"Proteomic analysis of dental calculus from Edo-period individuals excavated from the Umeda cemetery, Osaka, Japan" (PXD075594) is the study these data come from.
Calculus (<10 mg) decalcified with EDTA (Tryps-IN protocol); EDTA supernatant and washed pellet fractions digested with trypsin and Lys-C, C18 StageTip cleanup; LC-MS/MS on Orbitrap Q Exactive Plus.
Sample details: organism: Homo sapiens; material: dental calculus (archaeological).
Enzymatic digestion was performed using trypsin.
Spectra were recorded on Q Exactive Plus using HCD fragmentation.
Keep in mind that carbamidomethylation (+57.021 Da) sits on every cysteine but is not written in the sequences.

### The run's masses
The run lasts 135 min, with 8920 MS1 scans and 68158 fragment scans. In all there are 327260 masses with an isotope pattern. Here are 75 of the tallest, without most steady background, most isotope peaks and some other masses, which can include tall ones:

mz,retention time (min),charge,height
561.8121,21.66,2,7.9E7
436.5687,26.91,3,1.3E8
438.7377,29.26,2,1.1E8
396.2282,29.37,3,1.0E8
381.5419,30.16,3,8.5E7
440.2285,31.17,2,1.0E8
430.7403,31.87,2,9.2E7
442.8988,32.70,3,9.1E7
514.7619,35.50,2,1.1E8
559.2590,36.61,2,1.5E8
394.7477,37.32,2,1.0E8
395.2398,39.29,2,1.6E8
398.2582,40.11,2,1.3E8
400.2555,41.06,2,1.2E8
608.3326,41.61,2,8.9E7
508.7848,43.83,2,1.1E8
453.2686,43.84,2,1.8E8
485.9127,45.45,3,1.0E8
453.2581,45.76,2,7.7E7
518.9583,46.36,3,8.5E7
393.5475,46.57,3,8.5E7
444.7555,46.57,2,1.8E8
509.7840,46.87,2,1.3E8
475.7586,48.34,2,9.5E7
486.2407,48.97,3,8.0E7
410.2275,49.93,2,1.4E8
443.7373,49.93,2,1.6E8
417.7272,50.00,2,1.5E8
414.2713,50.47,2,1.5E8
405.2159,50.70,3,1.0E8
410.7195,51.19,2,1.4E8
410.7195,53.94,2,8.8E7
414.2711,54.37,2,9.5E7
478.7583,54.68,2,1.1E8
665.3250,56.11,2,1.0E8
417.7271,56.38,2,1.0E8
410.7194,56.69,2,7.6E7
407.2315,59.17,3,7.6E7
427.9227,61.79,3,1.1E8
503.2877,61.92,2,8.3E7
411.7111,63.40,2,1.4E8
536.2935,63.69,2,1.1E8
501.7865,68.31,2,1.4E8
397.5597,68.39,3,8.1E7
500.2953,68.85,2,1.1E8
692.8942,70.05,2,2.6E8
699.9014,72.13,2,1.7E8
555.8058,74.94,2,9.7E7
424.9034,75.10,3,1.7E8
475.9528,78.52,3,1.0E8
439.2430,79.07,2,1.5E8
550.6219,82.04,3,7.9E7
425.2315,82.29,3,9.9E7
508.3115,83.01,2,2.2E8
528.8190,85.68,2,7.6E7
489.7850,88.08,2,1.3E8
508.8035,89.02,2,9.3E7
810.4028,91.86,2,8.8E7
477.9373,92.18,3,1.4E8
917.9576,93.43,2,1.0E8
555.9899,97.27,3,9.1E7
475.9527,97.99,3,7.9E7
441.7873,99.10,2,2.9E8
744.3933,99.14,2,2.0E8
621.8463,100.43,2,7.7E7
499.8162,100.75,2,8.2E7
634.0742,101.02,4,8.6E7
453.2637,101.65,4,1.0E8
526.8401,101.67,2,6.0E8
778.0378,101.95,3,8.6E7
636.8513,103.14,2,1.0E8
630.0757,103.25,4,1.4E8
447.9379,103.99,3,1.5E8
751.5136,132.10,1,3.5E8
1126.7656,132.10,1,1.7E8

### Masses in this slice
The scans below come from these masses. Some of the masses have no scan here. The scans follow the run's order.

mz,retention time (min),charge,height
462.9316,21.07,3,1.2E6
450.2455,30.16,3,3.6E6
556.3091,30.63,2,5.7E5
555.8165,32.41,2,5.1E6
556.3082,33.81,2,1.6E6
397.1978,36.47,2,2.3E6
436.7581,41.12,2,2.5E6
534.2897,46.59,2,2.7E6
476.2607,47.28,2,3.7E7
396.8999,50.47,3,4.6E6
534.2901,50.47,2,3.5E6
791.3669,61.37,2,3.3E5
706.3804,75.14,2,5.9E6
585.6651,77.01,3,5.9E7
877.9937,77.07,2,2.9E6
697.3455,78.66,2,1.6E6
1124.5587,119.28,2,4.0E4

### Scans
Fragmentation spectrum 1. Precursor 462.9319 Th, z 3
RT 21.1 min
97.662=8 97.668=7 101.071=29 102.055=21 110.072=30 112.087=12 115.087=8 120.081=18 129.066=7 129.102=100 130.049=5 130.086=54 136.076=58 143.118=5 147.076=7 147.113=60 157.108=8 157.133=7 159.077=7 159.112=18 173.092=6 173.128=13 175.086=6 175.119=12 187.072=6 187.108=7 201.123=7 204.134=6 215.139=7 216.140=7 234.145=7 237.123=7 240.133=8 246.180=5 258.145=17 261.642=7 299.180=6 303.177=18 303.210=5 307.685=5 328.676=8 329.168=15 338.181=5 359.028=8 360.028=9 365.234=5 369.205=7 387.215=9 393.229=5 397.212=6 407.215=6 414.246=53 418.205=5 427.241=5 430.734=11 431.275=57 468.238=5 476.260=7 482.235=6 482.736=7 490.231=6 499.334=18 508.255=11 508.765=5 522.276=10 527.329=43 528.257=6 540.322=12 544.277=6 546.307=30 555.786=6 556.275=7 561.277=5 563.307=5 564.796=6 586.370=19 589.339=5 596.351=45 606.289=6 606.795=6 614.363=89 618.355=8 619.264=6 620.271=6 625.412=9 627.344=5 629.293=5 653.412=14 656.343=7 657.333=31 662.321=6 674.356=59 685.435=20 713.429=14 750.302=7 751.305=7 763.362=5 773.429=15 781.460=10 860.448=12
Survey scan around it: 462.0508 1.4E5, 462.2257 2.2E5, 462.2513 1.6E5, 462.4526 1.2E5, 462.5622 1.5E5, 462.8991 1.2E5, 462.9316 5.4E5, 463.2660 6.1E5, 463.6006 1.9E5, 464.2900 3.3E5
Likeliest peptide: RVTGLSVQDQRK (confident, 99%)
Ions assigned: 147.113 = y1, 303.210 = y2, 431.275 = y3, 216.140 = y3^2, 546.307 = y4, 674.356 = y5, 773.429 = y6, 387.215 = y6^2, 860.448 = y7, 430.734 = y7^2, 414.246 = b4, 527.329 = b5, 614.363 = b6, 307.685 = b6^2, 713.429 = b7, 129.102 = y1-H2O, 130.086 = y1-NH3, 656.343 = y5-H2O, 657.333 = y5-NH3, 328.676 = y5-H2O^2, 329.168 = y5-NH3^2, 120.081 = b2-NH3^2, 596.351 = b6-H2O, 499.334 = a5, 586.370 = a6, 685.435 = a7, 159.077 = internal-TG, 159.112 = internal-SV-CO, 173.128 = internal-VT-CO, 187.108 = internal-SV, 201.123 = internal-VT, 240.133 = internal-VTG-H2O, 258.145 = internal-VTG, 101.071 = Imm-Q, 112.087 = Imm-R-NH3

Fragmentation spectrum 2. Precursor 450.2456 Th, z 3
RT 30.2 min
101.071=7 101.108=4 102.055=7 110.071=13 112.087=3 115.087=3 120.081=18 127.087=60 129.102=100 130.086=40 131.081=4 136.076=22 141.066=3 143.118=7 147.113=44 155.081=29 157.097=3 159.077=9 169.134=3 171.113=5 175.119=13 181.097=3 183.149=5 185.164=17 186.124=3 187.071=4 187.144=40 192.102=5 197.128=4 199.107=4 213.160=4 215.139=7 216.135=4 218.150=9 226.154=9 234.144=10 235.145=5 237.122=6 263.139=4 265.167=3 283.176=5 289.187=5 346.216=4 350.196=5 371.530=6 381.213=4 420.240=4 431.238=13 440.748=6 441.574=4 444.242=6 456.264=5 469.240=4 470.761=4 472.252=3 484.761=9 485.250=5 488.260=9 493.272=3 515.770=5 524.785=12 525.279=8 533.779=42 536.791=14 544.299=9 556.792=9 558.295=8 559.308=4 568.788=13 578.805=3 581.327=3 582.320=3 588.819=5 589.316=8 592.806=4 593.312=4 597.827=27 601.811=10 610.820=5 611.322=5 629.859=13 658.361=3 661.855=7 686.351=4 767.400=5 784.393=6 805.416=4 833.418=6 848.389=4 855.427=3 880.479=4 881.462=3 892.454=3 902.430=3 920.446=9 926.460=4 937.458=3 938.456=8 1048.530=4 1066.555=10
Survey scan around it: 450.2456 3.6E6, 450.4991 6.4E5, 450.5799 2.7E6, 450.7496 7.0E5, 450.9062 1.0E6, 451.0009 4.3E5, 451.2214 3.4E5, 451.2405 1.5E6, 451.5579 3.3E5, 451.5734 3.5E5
Likeliest peptide: GPKGELTREFSK (confident, 99%)
Ions assigned: 147.113 = y1, 234.144 = y2, 381.213 = y3, 767.400 = y6, 880.479 = y7, 440.748 = y7^2, 1066.555 = y9, 533.779 = y9^2, 597.827 = y10^2, 431.238 = y11^3, 155.081 = b2, 283.176 = b3, 469.240 = b5, 582.320 = b6, 420.240 = b8^2, 484.761 = b9^2, 558.295 = b10^2, 601.811 = b11^2, 129.102 = y1-H2O, 130.086 = y1-NH3, 216.135 = y2-H2O, 588.819 = y10-H2O^2, 589.316 = y10-NH3^2, 265.167 = b3-H2O, 592.806 = b11-H2O^2, 127.087 = a2, 444.242 = precursor-H2O^3, 101.108 = Imm-K, 102.055 = Imm-E, 112.087 = Imm-R-NH3, 120.081 = Imm-F, 593.312 = b11-H2O^2 13C

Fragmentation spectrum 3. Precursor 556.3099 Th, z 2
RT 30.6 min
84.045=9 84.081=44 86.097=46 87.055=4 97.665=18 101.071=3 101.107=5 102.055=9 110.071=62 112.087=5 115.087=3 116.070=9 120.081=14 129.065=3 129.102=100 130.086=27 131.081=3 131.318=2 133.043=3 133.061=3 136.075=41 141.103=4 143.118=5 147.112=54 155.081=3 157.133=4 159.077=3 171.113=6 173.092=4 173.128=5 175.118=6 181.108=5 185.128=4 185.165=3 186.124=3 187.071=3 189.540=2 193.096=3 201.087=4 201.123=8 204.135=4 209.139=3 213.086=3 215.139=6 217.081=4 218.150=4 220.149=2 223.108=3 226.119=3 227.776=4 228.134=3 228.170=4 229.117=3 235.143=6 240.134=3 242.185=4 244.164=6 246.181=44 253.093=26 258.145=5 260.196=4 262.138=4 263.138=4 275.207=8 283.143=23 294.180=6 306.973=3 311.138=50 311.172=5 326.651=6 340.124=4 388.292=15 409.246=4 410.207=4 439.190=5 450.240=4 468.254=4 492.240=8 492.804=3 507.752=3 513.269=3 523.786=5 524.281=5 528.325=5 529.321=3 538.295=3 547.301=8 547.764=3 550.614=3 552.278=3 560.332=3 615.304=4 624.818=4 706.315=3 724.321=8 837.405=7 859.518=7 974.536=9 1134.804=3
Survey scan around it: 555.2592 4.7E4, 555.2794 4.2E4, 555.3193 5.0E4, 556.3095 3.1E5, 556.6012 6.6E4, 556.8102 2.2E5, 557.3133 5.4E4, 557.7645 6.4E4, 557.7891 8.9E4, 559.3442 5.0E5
Likeliest peptide: HDSVLGN[+0.9840]LKK (confident, 98%)
Ions assigned: 147.112 = y1, 275.207 = y2, 388.292 = y3, 560.332 = y5, 859.518 = y8, 974.536 = y9, 253.093 = b2, 340.124 = b3, 439.190 = b4, 552.278 = b5, 724.321 = b7, 837.405 = b8, 129.102 = y1-H2O, 130.086 = y1-NH3, 706.315 = b7-H2O, 410.207 = b8-H2O^2, 524.281 = a5, 547.301 = precursor-H2O^2, 84.081 = Imm-K-NH3, 86.097 = Imm-L/I, 101.107 = Imm-K, 110.071 = Imm-H

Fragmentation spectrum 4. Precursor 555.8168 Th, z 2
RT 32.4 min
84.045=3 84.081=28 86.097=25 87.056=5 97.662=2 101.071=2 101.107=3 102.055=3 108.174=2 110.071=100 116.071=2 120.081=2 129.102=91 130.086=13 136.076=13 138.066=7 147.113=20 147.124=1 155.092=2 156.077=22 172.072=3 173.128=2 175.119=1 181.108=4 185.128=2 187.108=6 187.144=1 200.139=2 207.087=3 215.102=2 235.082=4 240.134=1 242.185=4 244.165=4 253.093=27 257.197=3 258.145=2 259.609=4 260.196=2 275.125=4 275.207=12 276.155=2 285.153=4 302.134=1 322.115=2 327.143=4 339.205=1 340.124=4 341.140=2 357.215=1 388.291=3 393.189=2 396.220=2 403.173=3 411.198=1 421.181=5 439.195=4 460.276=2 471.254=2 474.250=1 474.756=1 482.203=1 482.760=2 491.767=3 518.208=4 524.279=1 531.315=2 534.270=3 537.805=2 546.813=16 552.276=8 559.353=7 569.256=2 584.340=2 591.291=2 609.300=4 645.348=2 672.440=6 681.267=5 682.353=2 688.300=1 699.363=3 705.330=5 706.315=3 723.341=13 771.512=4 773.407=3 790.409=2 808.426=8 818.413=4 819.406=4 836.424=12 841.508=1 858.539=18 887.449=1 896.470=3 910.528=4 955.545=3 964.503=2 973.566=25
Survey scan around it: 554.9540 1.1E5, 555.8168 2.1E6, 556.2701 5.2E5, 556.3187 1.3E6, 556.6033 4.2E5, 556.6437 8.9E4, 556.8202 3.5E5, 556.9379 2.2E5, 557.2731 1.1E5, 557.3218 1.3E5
Relative to scan 3, this peptide measures about 0.99 Da lighter. Shared peaks include scan 3's b2, b3, b4, b5, y1, y2 and y3. Moved by the same mass: scan 3's b7 to 723.341, b8 to 836.424, y5 to 559.353, y8 to 858.539, y9 to 973.566.
Likeliest peptide: HDSVLGNLKK (confident, 99%)
Ions assigned: 147.113 = y1, 275.207 = y2, 388.291 = y3, 559.353 = y5, 672.440 = y6, 771.512 = y7, 858.539 = y8, 973.566 = y9, 253.093 = b2, 340.124 = b3, 439.195 = b4, 552.276 = b5, 609.300 = b6, 723.341 = b7, 836.424 = b8, 482.760 = b9^2, 129.102 = y1-H2O, 130.086 = y1-NH3, 257.197 = y2-H2O, 841.508 = y8-NH3, 235.082 = b2-H2O, 322.115 = b3-H2O, 421.181 = b4-H2O, 534.270 = b5-H2O, 591.291 = b6-H2O, 705.330 = b7-H2O, 706.315 = b7-NH3, 818.413 = b8-H2O, 819.406 = b8-NH3, 474.250 = b9-NH3^2, 411.198 = a4, 524.279 = a5, 808.426 = a8, 546.813 = precursor-H2O^2, 172.072 = internal-GN, 187.108 = internal-SV, 242.185 = internal-LK, 285.153 = internal-LGN, 302.134 = internal-DSV, 357.215 = internal-SVLG, 84.081 = Imm-K-NH3, 86.097 = Imm-L/I, 87.056 = Imm-N, 101.107 = Imm-K, 110.071 = Imm-H, 474.756 = b9-NH3^2 13C

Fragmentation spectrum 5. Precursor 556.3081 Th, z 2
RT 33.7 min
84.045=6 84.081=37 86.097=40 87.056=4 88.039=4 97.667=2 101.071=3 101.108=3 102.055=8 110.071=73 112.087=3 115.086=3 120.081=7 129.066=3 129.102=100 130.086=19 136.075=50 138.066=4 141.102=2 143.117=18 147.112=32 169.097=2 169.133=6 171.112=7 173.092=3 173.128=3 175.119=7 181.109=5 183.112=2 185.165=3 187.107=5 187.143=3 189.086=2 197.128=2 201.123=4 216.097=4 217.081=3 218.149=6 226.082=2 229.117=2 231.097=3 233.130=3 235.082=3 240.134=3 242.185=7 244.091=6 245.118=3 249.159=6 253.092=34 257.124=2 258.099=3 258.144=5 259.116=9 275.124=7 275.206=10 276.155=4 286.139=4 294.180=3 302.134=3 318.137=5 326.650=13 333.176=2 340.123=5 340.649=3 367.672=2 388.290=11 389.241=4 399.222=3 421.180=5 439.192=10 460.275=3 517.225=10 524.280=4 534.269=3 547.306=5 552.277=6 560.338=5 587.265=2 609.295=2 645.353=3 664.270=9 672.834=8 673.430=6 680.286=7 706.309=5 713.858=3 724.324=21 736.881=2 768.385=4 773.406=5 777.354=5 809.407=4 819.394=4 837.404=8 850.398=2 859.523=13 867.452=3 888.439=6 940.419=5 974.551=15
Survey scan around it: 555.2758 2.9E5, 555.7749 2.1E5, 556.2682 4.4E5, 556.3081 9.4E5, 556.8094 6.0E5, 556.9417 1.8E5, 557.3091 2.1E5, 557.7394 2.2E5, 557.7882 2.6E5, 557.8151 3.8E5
Same precursor as scan 3, but 3 min later. Shared peaks include scan 3's b7, b8, y1, y2, y3, y5, y8 and y9.
Likeliest peptide: HDSVLGN[+0.9840]LKK (confident, 99%)
Ions assigned: 147.112 = y1, 275.206 = y2, 388.290 = y3, 560.338 = y5, 859.523 = y8, 974.551 = y9, 253.092 = b2, 340.123 = b3, 439.192 = b4, 552.277 = b5, 609.295 = b6, 724.324 = b7, 837.404 = b8, 129.102 = y1-H2O, 130.086 = y1-NH3, 235.082 = b2-H2O, 421.180 = b4-H2O, 534.269 = b5-H2O, 706.309 = b7-H2O, 819.394 = b8-H2O, 524.280 = a5, 809.407 = a8, 547.306 = precursor-H2O^2, 286.139 = internal-LGN[+0.9840], 302.134 = internal-DSV, 399.222 = internal-LGN[+0.9840]L, 84.081 = Imm-K-NH3, 86.097 = Imm-L/I, 88.039 = Imm-D, 101.108 = Imm-K, 110.071 = Imm-H

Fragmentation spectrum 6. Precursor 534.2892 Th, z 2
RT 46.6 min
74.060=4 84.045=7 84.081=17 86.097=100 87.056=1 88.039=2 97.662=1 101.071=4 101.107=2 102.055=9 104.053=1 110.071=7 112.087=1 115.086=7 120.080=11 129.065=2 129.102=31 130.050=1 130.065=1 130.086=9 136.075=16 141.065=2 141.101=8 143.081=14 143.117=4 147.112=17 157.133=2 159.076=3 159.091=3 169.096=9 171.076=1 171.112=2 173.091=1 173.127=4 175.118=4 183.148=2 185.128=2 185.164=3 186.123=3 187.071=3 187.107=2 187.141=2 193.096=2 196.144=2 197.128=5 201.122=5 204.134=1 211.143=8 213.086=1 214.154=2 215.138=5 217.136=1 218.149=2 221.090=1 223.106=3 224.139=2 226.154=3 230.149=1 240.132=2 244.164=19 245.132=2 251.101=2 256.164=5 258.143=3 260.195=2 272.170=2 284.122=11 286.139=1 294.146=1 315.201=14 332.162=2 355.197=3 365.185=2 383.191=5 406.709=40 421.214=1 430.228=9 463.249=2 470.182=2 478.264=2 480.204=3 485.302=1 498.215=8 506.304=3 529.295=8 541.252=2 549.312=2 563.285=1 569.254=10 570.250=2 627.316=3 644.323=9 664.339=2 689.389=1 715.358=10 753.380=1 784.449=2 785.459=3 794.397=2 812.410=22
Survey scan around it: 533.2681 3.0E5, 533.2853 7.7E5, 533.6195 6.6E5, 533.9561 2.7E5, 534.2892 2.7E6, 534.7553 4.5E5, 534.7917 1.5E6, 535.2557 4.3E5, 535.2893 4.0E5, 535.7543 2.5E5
Likeliest peptide: AALPADVN[+0.9840]APK (confident, 99%)
Ions assigned: 147.112 = y1, 244.164 = y2, 315.201 = y3, 430.228 = y4, 529.295 = y5, 644.323 = y6, 715.358 = y7, 812.410 = y8, 406.709 = y8^2, 463.249 = y9^2, 143.081 = b2, 256.164 = b3, 753.380 = b8, 129.102 = y1-H2O, 130.086 = y1-NH3, 226.154 = y2-H2O, 794.397 = y8-H2O, 115.086 = a2, 141.101 = internal-PA-CO, 157.133 = internal-AL-CO, 159.076 = internal-AD-CO, 169.096 = internal-PA, 183.148 = internal-LP-CO, 185.128 = internal-AL, 187.071 = internal-AD, 211.143 = internal-LP, 284.122 = internal-PAD, 286.139 = internal-ADV, 383.191 = internal-PADV, 498.215 = internal-PADVN[+0.9840], 569.254 = internal-PADVN[+0.9840]A, 84.081 = Imm-K-NH3, 86.097 = Imm-L/I, 88.039 = Imm-D, 101.107 = Imm-K

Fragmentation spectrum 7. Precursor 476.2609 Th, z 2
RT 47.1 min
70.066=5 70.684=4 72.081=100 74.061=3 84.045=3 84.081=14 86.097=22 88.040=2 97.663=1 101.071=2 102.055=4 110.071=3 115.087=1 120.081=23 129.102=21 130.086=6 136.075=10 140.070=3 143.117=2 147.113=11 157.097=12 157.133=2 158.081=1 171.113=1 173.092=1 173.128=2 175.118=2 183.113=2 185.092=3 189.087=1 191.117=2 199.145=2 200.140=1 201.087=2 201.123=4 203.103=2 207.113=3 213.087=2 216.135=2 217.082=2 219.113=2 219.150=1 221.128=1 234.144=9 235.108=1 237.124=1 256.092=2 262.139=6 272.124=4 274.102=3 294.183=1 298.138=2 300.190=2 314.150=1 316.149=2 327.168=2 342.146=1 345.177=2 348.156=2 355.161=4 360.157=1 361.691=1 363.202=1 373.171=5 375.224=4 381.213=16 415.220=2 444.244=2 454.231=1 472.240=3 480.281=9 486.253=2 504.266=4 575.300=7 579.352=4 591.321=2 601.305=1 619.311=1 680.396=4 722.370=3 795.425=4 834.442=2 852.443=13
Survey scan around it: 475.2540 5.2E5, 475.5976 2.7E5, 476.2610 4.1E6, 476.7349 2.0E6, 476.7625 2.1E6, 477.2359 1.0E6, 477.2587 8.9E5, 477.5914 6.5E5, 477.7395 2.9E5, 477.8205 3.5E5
Likeliest peptide: VGDTVVFSK (confident, 99%)
Ions assigned: 147.113 = y1, 234.144 = y2, 381.213 = y3, 480.281 = y4, 579.352 = y5, 680.396 = y6, 795.425 = y7, 852.443 = y8, 157.097 = b2, 272.124 = b3, 373.171 = b4, 472.240 = b5, 130.086 = y1-NH3, 216.135 = y2-H2O, 363.202 = y3-H2O, 834.442 = y8-H2O, 355.161 = b4-H2O, 454.231 = b5-H2O, 129.102 = a2, 345.177 = a4, 444.244 = a5, 173.128 = internal-TV-CO, 183.113 = internal-TV-H2O, 189.087 = internal-DT-CO, 199.145 = internal-VV, 201.123 = internal-TV, 207.113 = internal-FS-CO, 217.082 = internal-DT, 235.108 = internal-FS, 256.092 = internal-GDT-H2O, 274.102 = internal-GDT, 298.138 = internal-DTV-H2O, 300.190 = internal-TVV, 316.149 = internal-DTV, 415.220 = internal-DTVV, 72.081 = Imm-V, 74.061 = Imm-T, 84.081 = Imm-K-NH3, 88.040 = Imm-D, 120.081 = Imm-F

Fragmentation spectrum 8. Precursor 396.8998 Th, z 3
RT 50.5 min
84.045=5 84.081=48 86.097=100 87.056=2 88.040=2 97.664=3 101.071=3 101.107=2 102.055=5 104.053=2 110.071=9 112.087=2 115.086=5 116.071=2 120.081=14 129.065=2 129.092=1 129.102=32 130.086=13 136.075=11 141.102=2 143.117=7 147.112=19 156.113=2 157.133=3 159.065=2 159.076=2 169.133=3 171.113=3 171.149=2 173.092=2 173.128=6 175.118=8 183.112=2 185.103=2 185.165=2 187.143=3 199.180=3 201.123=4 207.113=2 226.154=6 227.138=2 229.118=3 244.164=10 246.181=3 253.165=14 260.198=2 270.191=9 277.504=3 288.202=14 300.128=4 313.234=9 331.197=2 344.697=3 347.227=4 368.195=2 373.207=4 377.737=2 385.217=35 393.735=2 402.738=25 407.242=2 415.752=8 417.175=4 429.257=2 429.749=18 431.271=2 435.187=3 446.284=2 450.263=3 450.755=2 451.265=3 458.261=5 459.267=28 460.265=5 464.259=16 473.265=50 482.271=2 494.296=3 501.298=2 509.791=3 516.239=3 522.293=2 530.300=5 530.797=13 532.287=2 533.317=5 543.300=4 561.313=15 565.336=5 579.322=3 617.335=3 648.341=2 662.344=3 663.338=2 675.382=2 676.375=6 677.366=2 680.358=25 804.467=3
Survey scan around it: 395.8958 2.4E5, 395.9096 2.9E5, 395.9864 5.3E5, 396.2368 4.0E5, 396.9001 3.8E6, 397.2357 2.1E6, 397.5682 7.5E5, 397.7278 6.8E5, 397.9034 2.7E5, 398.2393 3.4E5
Likeliest peptide: IRDFRGLSPK (confident, 99%)
Ions assigned: 147.112 = y1, 244.164 = y2, 331.197 = y3, 501.298 = y5, 804.467 = y7, 402.738 = y7^2, 270.191 = b2, 385.217 = b3, 532.287 = b4, 344.697 = b5^2, 373.207 = b6^2, 429.749 = b7^2, 473.265 = b8^2, 129.102 = y1-H2O, 130.086 = y1-NH3, 226.154 = y2-H2O, 227.138 = y2-NH3, 393.735 = y7-H2O^2, 253.165 = b2-NH3, 368.195 = b3-NH3, 464.259 = b8-H2O^2, 143.117 = internal-GL-CO, 171.113 = internal-GL, 173.128 = internal-LS-CO, 183.112 = internal-LS-H2O, 201.123 = internal-LS, 84.081 = Imm-K-NH3, 86.097 = Imm-L/I, 88.040 = Imm-D, 101.107 = Imm-K, 112.087 = Imm-R-NH3, 120.081 = Imm-F

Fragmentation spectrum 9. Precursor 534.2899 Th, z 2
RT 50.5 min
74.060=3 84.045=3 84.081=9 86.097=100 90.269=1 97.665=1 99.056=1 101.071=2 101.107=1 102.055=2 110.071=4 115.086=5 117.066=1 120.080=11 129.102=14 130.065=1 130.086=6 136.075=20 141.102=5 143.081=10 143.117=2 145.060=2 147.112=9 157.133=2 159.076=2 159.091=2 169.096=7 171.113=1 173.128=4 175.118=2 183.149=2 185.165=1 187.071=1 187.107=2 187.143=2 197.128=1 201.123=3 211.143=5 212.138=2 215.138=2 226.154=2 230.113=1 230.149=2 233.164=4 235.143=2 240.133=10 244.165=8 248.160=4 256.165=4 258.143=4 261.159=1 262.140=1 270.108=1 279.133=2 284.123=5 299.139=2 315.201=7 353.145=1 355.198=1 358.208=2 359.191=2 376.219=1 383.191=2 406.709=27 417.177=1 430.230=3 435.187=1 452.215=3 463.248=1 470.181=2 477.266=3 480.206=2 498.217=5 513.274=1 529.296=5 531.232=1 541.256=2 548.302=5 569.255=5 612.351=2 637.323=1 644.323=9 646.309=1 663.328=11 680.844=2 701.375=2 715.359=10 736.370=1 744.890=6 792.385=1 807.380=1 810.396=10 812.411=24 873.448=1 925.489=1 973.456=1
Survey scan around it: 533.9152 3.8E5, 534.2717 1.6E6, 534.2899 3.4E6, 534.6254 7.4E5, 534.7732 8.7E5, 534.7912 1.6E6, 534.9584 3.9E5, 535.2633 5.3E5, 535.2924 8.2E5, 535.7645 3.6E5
Same precursor as scan 6, but 4 min later. Recurring here: scan 6's y3, y4, y5, y6, y7, y8, y8^2 and y9^2.
Likeliest peptide: AALPADVN[+0.9840]APK (confident, 99%)
Ions assigned: 147.112 = y1, 244.165 = y2, 315.201 = y3, 430.230 = y4, 529.296 = y5, 644.323 = y6, 715.359 = y7, 812.411 = y8, 406.709 = y8^2, 925.489 = y9, 463.248 = y9^2, 143.081 = b2, 256.165 = b3, 129.102 = y1-H2O, 130.086 = y1-NH3, 226.154 = y2-H2O, 807.380 = b9-NH3, 115.086 = a2, 141.102 = internal-PA-CO, 159.076 = internal-AD-CO, 169.096 = internal-PA, 183.149 = internal-LP-CO, 187.071 = internal-AD, 211.143 = internal-LP, 284.123 = internal-PAD, 383.191 = internal-PADV, 498.217 = internal-PADVN[+0.9840], 569.255 = internal-PADVN[+0.9840]A, 84.081 = Imm-K-NH3, 86.097 = Imm-L/I, 101.107 = Imm-K

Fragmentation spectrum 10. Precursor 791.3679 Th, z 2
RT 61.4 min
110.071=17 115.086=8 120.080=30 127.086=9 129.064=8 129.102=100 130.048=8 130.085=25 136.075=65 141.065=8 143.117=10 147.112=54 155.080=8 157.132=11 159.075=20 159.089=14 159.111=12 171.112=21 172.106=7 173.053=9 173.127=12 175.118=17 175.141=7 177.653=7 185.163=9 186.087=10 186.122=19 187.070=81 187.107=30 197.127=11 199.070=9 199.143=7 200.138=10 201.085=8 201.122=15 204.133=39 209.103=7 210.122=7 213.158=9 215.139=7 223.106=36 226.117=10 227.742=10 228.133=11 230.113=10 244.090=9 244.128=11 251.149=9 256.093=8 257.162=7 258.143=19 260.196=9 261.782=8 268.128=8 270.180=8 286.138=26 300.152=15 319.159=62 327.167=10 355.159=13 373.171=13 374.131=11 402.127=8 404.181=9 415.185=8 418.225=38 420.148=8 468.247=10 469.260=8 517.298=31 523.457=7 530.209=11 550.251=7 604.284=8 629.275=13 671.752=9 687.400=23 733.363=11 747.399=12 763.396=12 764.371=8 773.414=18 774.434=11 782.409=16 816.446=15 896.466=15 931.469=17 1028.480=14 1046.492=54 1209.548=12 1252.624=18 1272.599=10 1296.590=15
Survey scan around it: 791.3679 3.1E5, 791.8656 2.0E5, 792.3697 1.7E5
Likeliest peptide: GEVSYDDEGIVVDGK (confident, 99%)
Ions assigned: 147.112 = y1, 204.133 = y2, 319.159 = y3, 418.225 = y4, 517.298 = y5, 687.400 = y7, 816.446 = y8, 931.469 = y9, 1046.492 = y10, 1209.548 = y11, 1296.590 = y12, 187.070 = b2, 286.138 = b3, 373.171 = b4, 129.102 = y1-H2O, 130.085 = y1-NH3, 186.122 = y2-H2O, 187.107 = y2-NH3, 1028.480 = y10-H2O, 268.128 = b3-H2O, 355.159 = b4-H2O, 159.075 = a2, 258.143 = a3, 143.117 = internal-GI-CO, 171.112 = internal-GI, 173.053 = internal-DG, 185.163 = internal-IV-CO, 199.143 = internal-VV, 213.158 = internal-IV, 270.180 = internal-GIV, 300.152 = internal-EGI, 136.075 = Imm-Y

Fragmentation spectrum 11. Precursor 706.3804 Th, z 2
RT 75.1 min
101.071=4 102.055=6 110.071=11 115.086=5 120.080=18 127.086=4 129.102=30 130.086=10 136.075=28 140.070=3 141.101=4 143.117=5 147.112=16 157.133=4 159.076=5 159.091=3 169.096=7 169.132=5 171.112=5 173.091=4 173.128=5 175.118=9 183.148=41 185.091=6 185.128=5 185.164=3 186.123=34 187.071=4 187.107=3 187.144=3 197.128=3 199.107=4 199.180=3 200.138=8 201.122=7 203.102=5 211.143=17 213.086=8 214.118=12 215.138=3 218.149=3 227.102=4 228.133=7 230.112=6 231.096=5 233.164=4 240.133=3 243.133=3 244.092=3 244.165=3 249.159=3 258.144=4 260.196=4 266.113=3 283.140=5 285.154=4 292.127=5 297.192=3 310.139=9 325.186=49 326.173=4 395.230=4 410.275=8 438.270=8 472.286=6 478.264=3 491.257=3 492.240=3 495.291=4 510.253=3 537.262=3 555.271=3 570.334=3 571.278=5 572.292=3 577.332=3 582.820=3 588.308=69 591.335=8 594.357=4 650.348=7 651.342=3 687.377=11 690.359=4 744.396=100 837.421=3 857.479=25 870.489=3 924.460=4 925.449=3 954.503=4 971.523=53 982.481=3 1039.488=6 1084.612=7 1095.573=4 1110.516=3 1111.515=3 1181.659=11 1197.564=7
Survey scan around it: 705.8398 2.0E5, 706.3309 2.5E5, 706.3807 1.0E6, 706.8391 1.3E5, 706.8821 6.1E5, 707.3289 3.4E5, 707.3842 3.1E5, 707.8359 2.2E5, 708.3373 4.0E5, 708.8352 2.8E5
Likeliest peptide: ETPINIGVPTSGAR (confident, 99%)
Ions assigned: 175.118 = y1, 491.257 = y5, 588.308 = y6, 687.377 = y7, 744.396 = y8, 857.479 = y9, 971.523 = y10, 1084.612 = y11, 1181.659 = y12, 591.335 = y12^2, 231.096 = b2, 555.271 = b5, 571.278 = y6-NH3, 954.503 = y10-NH3, 582.820 = y12-NH3^2, 213.086 = b2-H2O, 310.139 = b3-H2O, 537.262 = b5-H2O, 650.348 = b6-H2O, 102.055 = a1, 203.102 = a2, 285.154 = internal-NIG, 325.186 = internal-PIN, 438.270 = internal-PINI, 495.291 = internal-PINIG, 594.357 = internal-PINIGV

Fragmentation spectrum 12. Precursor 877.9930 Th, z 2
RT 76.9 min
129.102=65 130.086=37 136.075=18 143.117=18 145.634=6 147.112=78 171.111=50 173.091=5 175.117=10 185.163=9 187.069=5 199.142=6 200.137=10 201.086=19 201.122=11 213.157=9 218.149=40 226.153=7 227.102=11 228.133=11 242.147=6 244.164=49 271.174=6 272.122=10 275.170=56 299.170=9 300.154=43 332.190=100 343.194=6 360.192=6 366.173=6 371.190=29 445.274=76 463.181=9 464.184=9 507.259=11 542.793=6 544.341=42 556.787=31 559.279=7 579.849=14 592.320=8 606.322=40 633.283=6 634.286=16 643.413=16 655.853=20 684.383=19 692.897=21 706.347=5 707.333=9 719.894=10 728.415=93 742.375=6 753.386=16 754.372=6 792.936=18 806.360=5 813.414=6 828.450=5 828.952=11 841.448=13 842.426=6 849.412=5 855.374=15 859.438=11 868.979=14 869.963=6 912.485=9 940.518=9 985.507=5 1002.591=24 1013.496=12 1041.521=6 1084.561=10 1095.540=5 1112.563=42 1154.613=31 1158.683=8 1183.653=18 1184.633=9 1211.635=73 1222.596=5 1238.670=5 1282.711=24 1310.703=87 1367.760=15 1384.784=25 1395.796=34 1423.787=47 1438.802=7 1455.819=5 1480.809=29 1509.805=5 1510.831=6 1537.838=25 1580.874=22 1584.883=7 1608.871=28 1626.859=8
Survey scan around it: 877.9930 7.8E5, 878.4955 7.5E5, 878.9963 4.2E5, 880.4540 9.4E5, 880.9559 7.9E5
Likeliest peptide: VAEAPERPYVVVLGGAK (confident, 99%)
Ions assigned: 147.112 = y1, 218.149 = y2, 275.170 = y3, 332.190 = y4, 445.274 = y5, 544.341 = y6, 643.413 = y7, 1002.591 = y10, 1158.683 = y11, 579.849 = y11^2, 1384.784 = y13, 692.897 = y13^2, 1455.819 = y14, 728.415 = y14^2, 792.936 = y15^2, 828.450 = y16^2, 171.111 = b2, 300.154 = b3, 371.190 = b4, 753.386 = b7, 1013.496 = b9, 1112.563 = b10, 556.787 = b10^2, 1211.635 = b11, 606.322 = b11^2, 1310.703 = b12, 655.853 = b12^2, 1423.787 = b13, 1480.809 = b14, 1537.838 = b15, 1608.871 = b16, 129.102 = y1-H2O, 130.086 = y1-NH3, 200.137 = y2-H2O, 201.122 = y2-NH3, 1367.760 = y13-NH3, 684.383 = y13-NH3^2, 1438.802 = y14-NH3, 1095.540 = b10-NH3, 143.117 = a2, 343.194 = a4, 985.507 = a9, 1282.711 = a12, 1395.796 = a13, 1580.874 = a16, 868.979 = precursor-H2O^2, 173.091 = internal-AE-CO, 185.163 = internal-VL-CO, 199.142 = internal-VV, 201.086 = internal-AE, 213.157 = internal-VL, 227.102 = internal-PE, 228.133 = internal-LGG, 272.122 = internal-AEA, 299.170 = internal-LGGA, 360.192 = internal-PYV, 136.075 = Imm-Y

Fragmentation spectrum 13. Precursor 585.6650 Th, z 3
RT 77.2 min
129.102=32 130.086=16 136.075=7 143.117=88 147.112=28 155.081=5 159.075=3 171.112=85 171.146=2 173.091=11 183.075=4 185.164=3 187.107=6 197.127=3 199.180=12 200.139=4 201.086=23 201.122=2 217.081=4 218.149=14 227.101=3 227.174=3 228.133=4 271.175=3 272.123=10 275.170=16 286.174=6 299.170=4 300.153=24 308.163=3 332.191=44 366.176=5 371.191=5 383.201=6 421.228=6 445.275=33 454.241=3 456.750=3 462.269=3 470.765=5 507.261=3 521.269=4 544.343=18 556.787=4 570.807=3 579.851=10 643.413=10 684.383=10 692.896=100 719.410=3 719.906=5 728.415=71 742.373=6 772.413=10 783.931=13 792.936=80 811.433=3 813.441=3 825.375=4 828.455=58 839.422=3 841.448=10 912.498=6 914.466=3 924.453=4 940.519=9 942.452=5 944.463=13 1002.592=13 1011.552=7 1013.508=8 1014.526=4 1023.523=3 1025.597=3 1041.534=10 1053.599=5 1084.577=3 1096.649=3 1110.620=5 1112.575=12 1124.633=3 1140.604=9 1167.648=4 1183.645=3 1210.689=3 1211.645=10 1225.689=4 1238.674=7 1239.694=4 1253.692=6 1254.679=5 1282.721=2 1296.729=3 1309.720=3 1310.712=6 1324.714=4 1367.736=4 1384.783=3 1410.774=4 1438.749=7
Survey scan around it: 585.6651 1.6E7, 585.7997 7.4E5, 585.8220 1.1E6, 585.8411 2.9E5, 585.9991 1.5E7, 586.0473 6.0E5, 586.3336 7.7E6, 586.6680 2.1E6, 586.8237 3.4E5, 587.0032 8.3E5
The same neutral mass as scan 12, in a different charge state and at about the same time. The peaks in common include that scan's y7, y10, y11^2, y13, y13^2, y14^2, y15^2 and y16^2.
Likeliest peptide: VAEAPERPYVVVLGGAK (confident, 99%)
Ions assigned: 147.112 = y1, 218.149 = y2, 275.170 = y3, 332.191 = y4, 445.275 = y5, 544.343 = y6, 643.413 = y7, 1002.592 = y10, 579.851 = y11^2, 1384.783 = y13, 692.896 = y13^2, 728.415 = y14^2, 792.936 = y15^2, 828.455 = y16^2, 171.112 = b2, 300.153 = b3, 371.191 = b4, 1013.508 = b9, 1112.575 = b10, 556.787 = b10^2, 1211.645 = b11, 1310.712 = b12, 129.102 = y1-H2O, 130.086 = y1-NH3, 200.139 = y2-H2O, 201.122 = y2-NH3, 684.383 = y13-NH3^2, 719.410 = y14-H2O^2, 719.906 = y14-NH3^2, 783.931 = y15-H2O^2, 143.117 = a2, 1084.577 = a10, 1183.645 = a11, 173.091 = internal-AE-CO, 183.075 = internal-AE-H2O, 201.086 = internal-AE, 227.101 = internal-PE, 228.133 = internal-LGG, 272.123 = internal-AEA, 299.170 = internal-LGGA, 383.201 = internal-PER, 454.241 = internal-APER, 136.075 = Imm-Y

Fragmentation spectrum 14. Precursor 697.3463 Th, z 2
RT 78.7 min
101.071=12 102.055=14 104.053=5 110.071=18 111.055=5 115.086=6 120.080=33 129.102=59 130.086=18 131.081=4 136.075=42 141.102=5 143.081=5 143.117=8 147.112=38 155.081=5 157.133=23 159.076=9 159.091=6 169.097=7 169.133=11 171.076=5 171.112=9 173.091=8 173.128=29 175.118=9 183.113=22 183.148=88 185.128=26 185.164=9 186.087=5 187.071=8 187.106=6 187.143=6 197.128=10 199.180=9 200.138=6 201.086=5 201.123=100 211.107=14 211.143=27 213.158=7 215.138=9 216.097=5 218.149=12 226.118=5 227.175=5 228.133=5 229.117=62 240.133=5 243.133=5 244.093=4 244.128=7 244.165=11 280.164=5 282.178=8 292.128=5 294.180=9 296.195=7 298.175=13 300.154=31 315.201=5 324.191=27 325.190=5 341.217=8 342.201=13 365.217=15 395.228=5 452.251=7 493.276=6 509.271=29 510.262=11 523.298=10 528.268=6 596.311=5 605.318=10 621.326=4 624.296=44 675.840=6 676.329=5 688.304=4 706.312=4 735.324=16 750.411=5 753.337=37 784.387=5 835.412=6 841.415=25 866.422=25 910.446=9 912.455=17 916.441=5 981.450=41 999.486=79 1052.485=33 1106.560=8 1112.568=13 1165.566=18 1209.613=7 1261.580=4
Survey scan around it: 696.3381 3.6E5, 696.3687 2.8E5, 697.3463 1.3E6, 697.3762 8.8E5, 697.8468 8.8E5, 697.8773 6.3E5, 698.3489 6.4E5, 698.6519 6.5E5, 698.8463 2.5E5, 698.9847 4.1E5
Likeliest peptide: EVLADIQ[+0.9840]N[+0.9840]GSFAK (confident, 99%)
Ions assigned: 147.112 = y1, 218.149 = y2, 365.217 = y3, 452.251 = y4, 509.271 = y5, 624.296 = y6, 753.337 = y7, 866.422 = y8, 981.450 = y9, 1052.485 = y10, 1165.566 = y11, 229.117 = b2, 342.201 = b3, 528.268 = b5, 129.102 = y1-H2O, 130.086 = y1-NH3, 200.138 = y2-H2O, 735.324 = y7-H2O, 211.107 = b2-H2O, 324.191 = b3-H2O, 395.228 = b4-H2O, 102.055 = a1, 201.123 = a2, 157.133 = internal-LA-CO, 159.076 = internal-AD-CO, 185.128 = internal-LA, 185.164 = internal-VL-CO, 187.071 = internal-AD, 213.158 = internal-VL, 215.138 = internal-IQ[+0.9840]-CO, 243.133 = internal-IQ[+0.9840], 292.128 = internal-GSF, 300.154 = internal-LAD, 120.080 = Imm-F

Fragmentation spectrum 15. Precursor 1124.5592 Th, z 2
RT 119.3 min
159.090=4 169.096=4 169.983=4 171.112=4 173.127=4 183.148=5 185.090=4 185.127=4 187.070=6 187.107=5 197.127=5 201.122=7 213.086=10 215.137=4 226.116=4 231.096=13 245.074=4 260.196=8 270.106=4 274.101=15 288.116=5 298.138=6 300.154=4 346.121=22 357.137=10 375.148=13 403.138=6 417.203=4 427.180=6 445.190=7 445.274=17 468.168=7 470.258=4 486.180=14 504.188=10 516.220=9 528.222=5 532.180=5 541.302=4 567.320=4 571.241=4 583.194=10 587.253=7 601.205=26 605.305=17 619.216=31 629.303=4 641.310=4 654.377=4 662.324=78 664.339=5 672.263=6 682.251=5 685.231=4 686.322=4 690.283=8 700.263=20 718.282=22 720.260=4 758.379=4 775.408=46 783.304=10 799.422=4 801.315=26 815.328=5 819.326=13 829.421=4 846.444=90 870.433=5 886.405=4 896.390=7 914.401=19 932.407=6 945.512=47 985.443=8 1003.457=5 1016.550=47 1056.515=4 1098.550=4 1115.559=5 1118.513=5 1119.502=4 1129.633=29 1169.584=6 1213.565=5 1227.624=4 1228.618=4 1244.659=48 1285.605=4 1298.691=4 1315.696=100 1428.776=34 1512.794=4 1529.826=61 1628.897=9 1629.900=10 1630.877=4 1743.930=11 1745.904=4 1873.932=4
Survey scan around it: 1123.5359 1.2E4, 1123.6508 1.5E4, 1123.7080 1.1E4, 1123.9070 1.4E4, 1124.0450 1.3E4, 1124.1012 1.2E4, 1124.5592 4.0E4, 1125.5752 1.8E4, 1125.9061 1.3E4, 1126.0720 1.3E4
Likeliest peptide: SGETEDVTIADLAVALGCGQIK isolated at M+1 (confident, 99%)
Ions assigned: 260.196 = y2, 445.274 = y4, 605.305 = y5, 662.324 = y6, 775.408 = y7, 846.444 = y8, 945.512 = y9, 1016.550 = y10, 1129.633 = y11, 1244.659 = y12, 1315.696 = y13, 1428.776 = y14, 1529.826 = y15, 1628.897 = y16, 1743.930 = y17, 274.101 = b3, 375.148 = b4, 504.188 = b5, 619.216 = b6, 718.282 = b7, 819.326 = b8, 932.407 = b9, 1003.457 = b10, 758.379 = y7-NH3, 829.421 = y8-NH3, 1227.624 = y12-NH3, 1512.794 = y15-NH3, 357.137 = b4-H2O, 486.180 = b5-H2O, 601.205 = b6-H2O, 801.315 = b8-H2O, 914.401 = b9-H2O, 985.443 = b10-H2O, 171.112 = internal-AV, 173.127 = internal-VT-CO, 185.127 = internal-IA, 187.070 = internal-GE, 197.127 = internal-TI-H2O, 201.122 = internal-VT, 213.086 = internal-ET-H2O, 215.137 = internal-TI, 231.096 = internal-ET, 245.074 = internal-ED, 270.106 = internal-GET-H2O, 288.116 = internal-GET, 300.154 = internal-IAD, 346.121 = internal-TED, 403.138 = internal-GCGQ, 445.190 = internal-TEDV, 1228.618 = y12-NH3 13C, 1629.900 = y16 13C

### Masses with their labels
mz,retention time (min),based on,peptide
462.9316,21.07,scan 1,RVTGLSVQDQRK
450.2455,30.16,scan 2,GPKGELTREFSK
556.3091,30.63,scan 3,HDSVLGN[+0.9840]LKK
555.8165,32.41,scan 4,HDSVLGNLKK
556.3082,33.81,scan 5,HDSVLGN[+0.9840]LKK
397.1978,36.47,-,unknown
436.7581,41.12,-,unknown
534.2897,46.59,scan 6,AALPADVN[+0.9840]APK
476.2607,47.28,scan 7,VGDTVVFSK
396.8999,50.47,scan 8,IRDFRGLSPK
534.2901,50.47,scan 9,AALPADVN[+0.9840]APK
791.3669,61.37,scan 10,GEVSYDDEGIVVDGK
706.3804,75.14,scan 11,ETPINIGVPTSGAR
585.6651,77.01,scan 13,VAEAPERPYVVVLGGAK
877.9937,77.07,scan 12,VAEAPERPYVVVLGGAK
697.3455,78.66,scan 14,EVLADIQ[+0.9840]N[+0.9840]GSFAK
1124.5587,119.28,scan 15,SGETEDVTIADLAVALGCGQIK isolated at M+1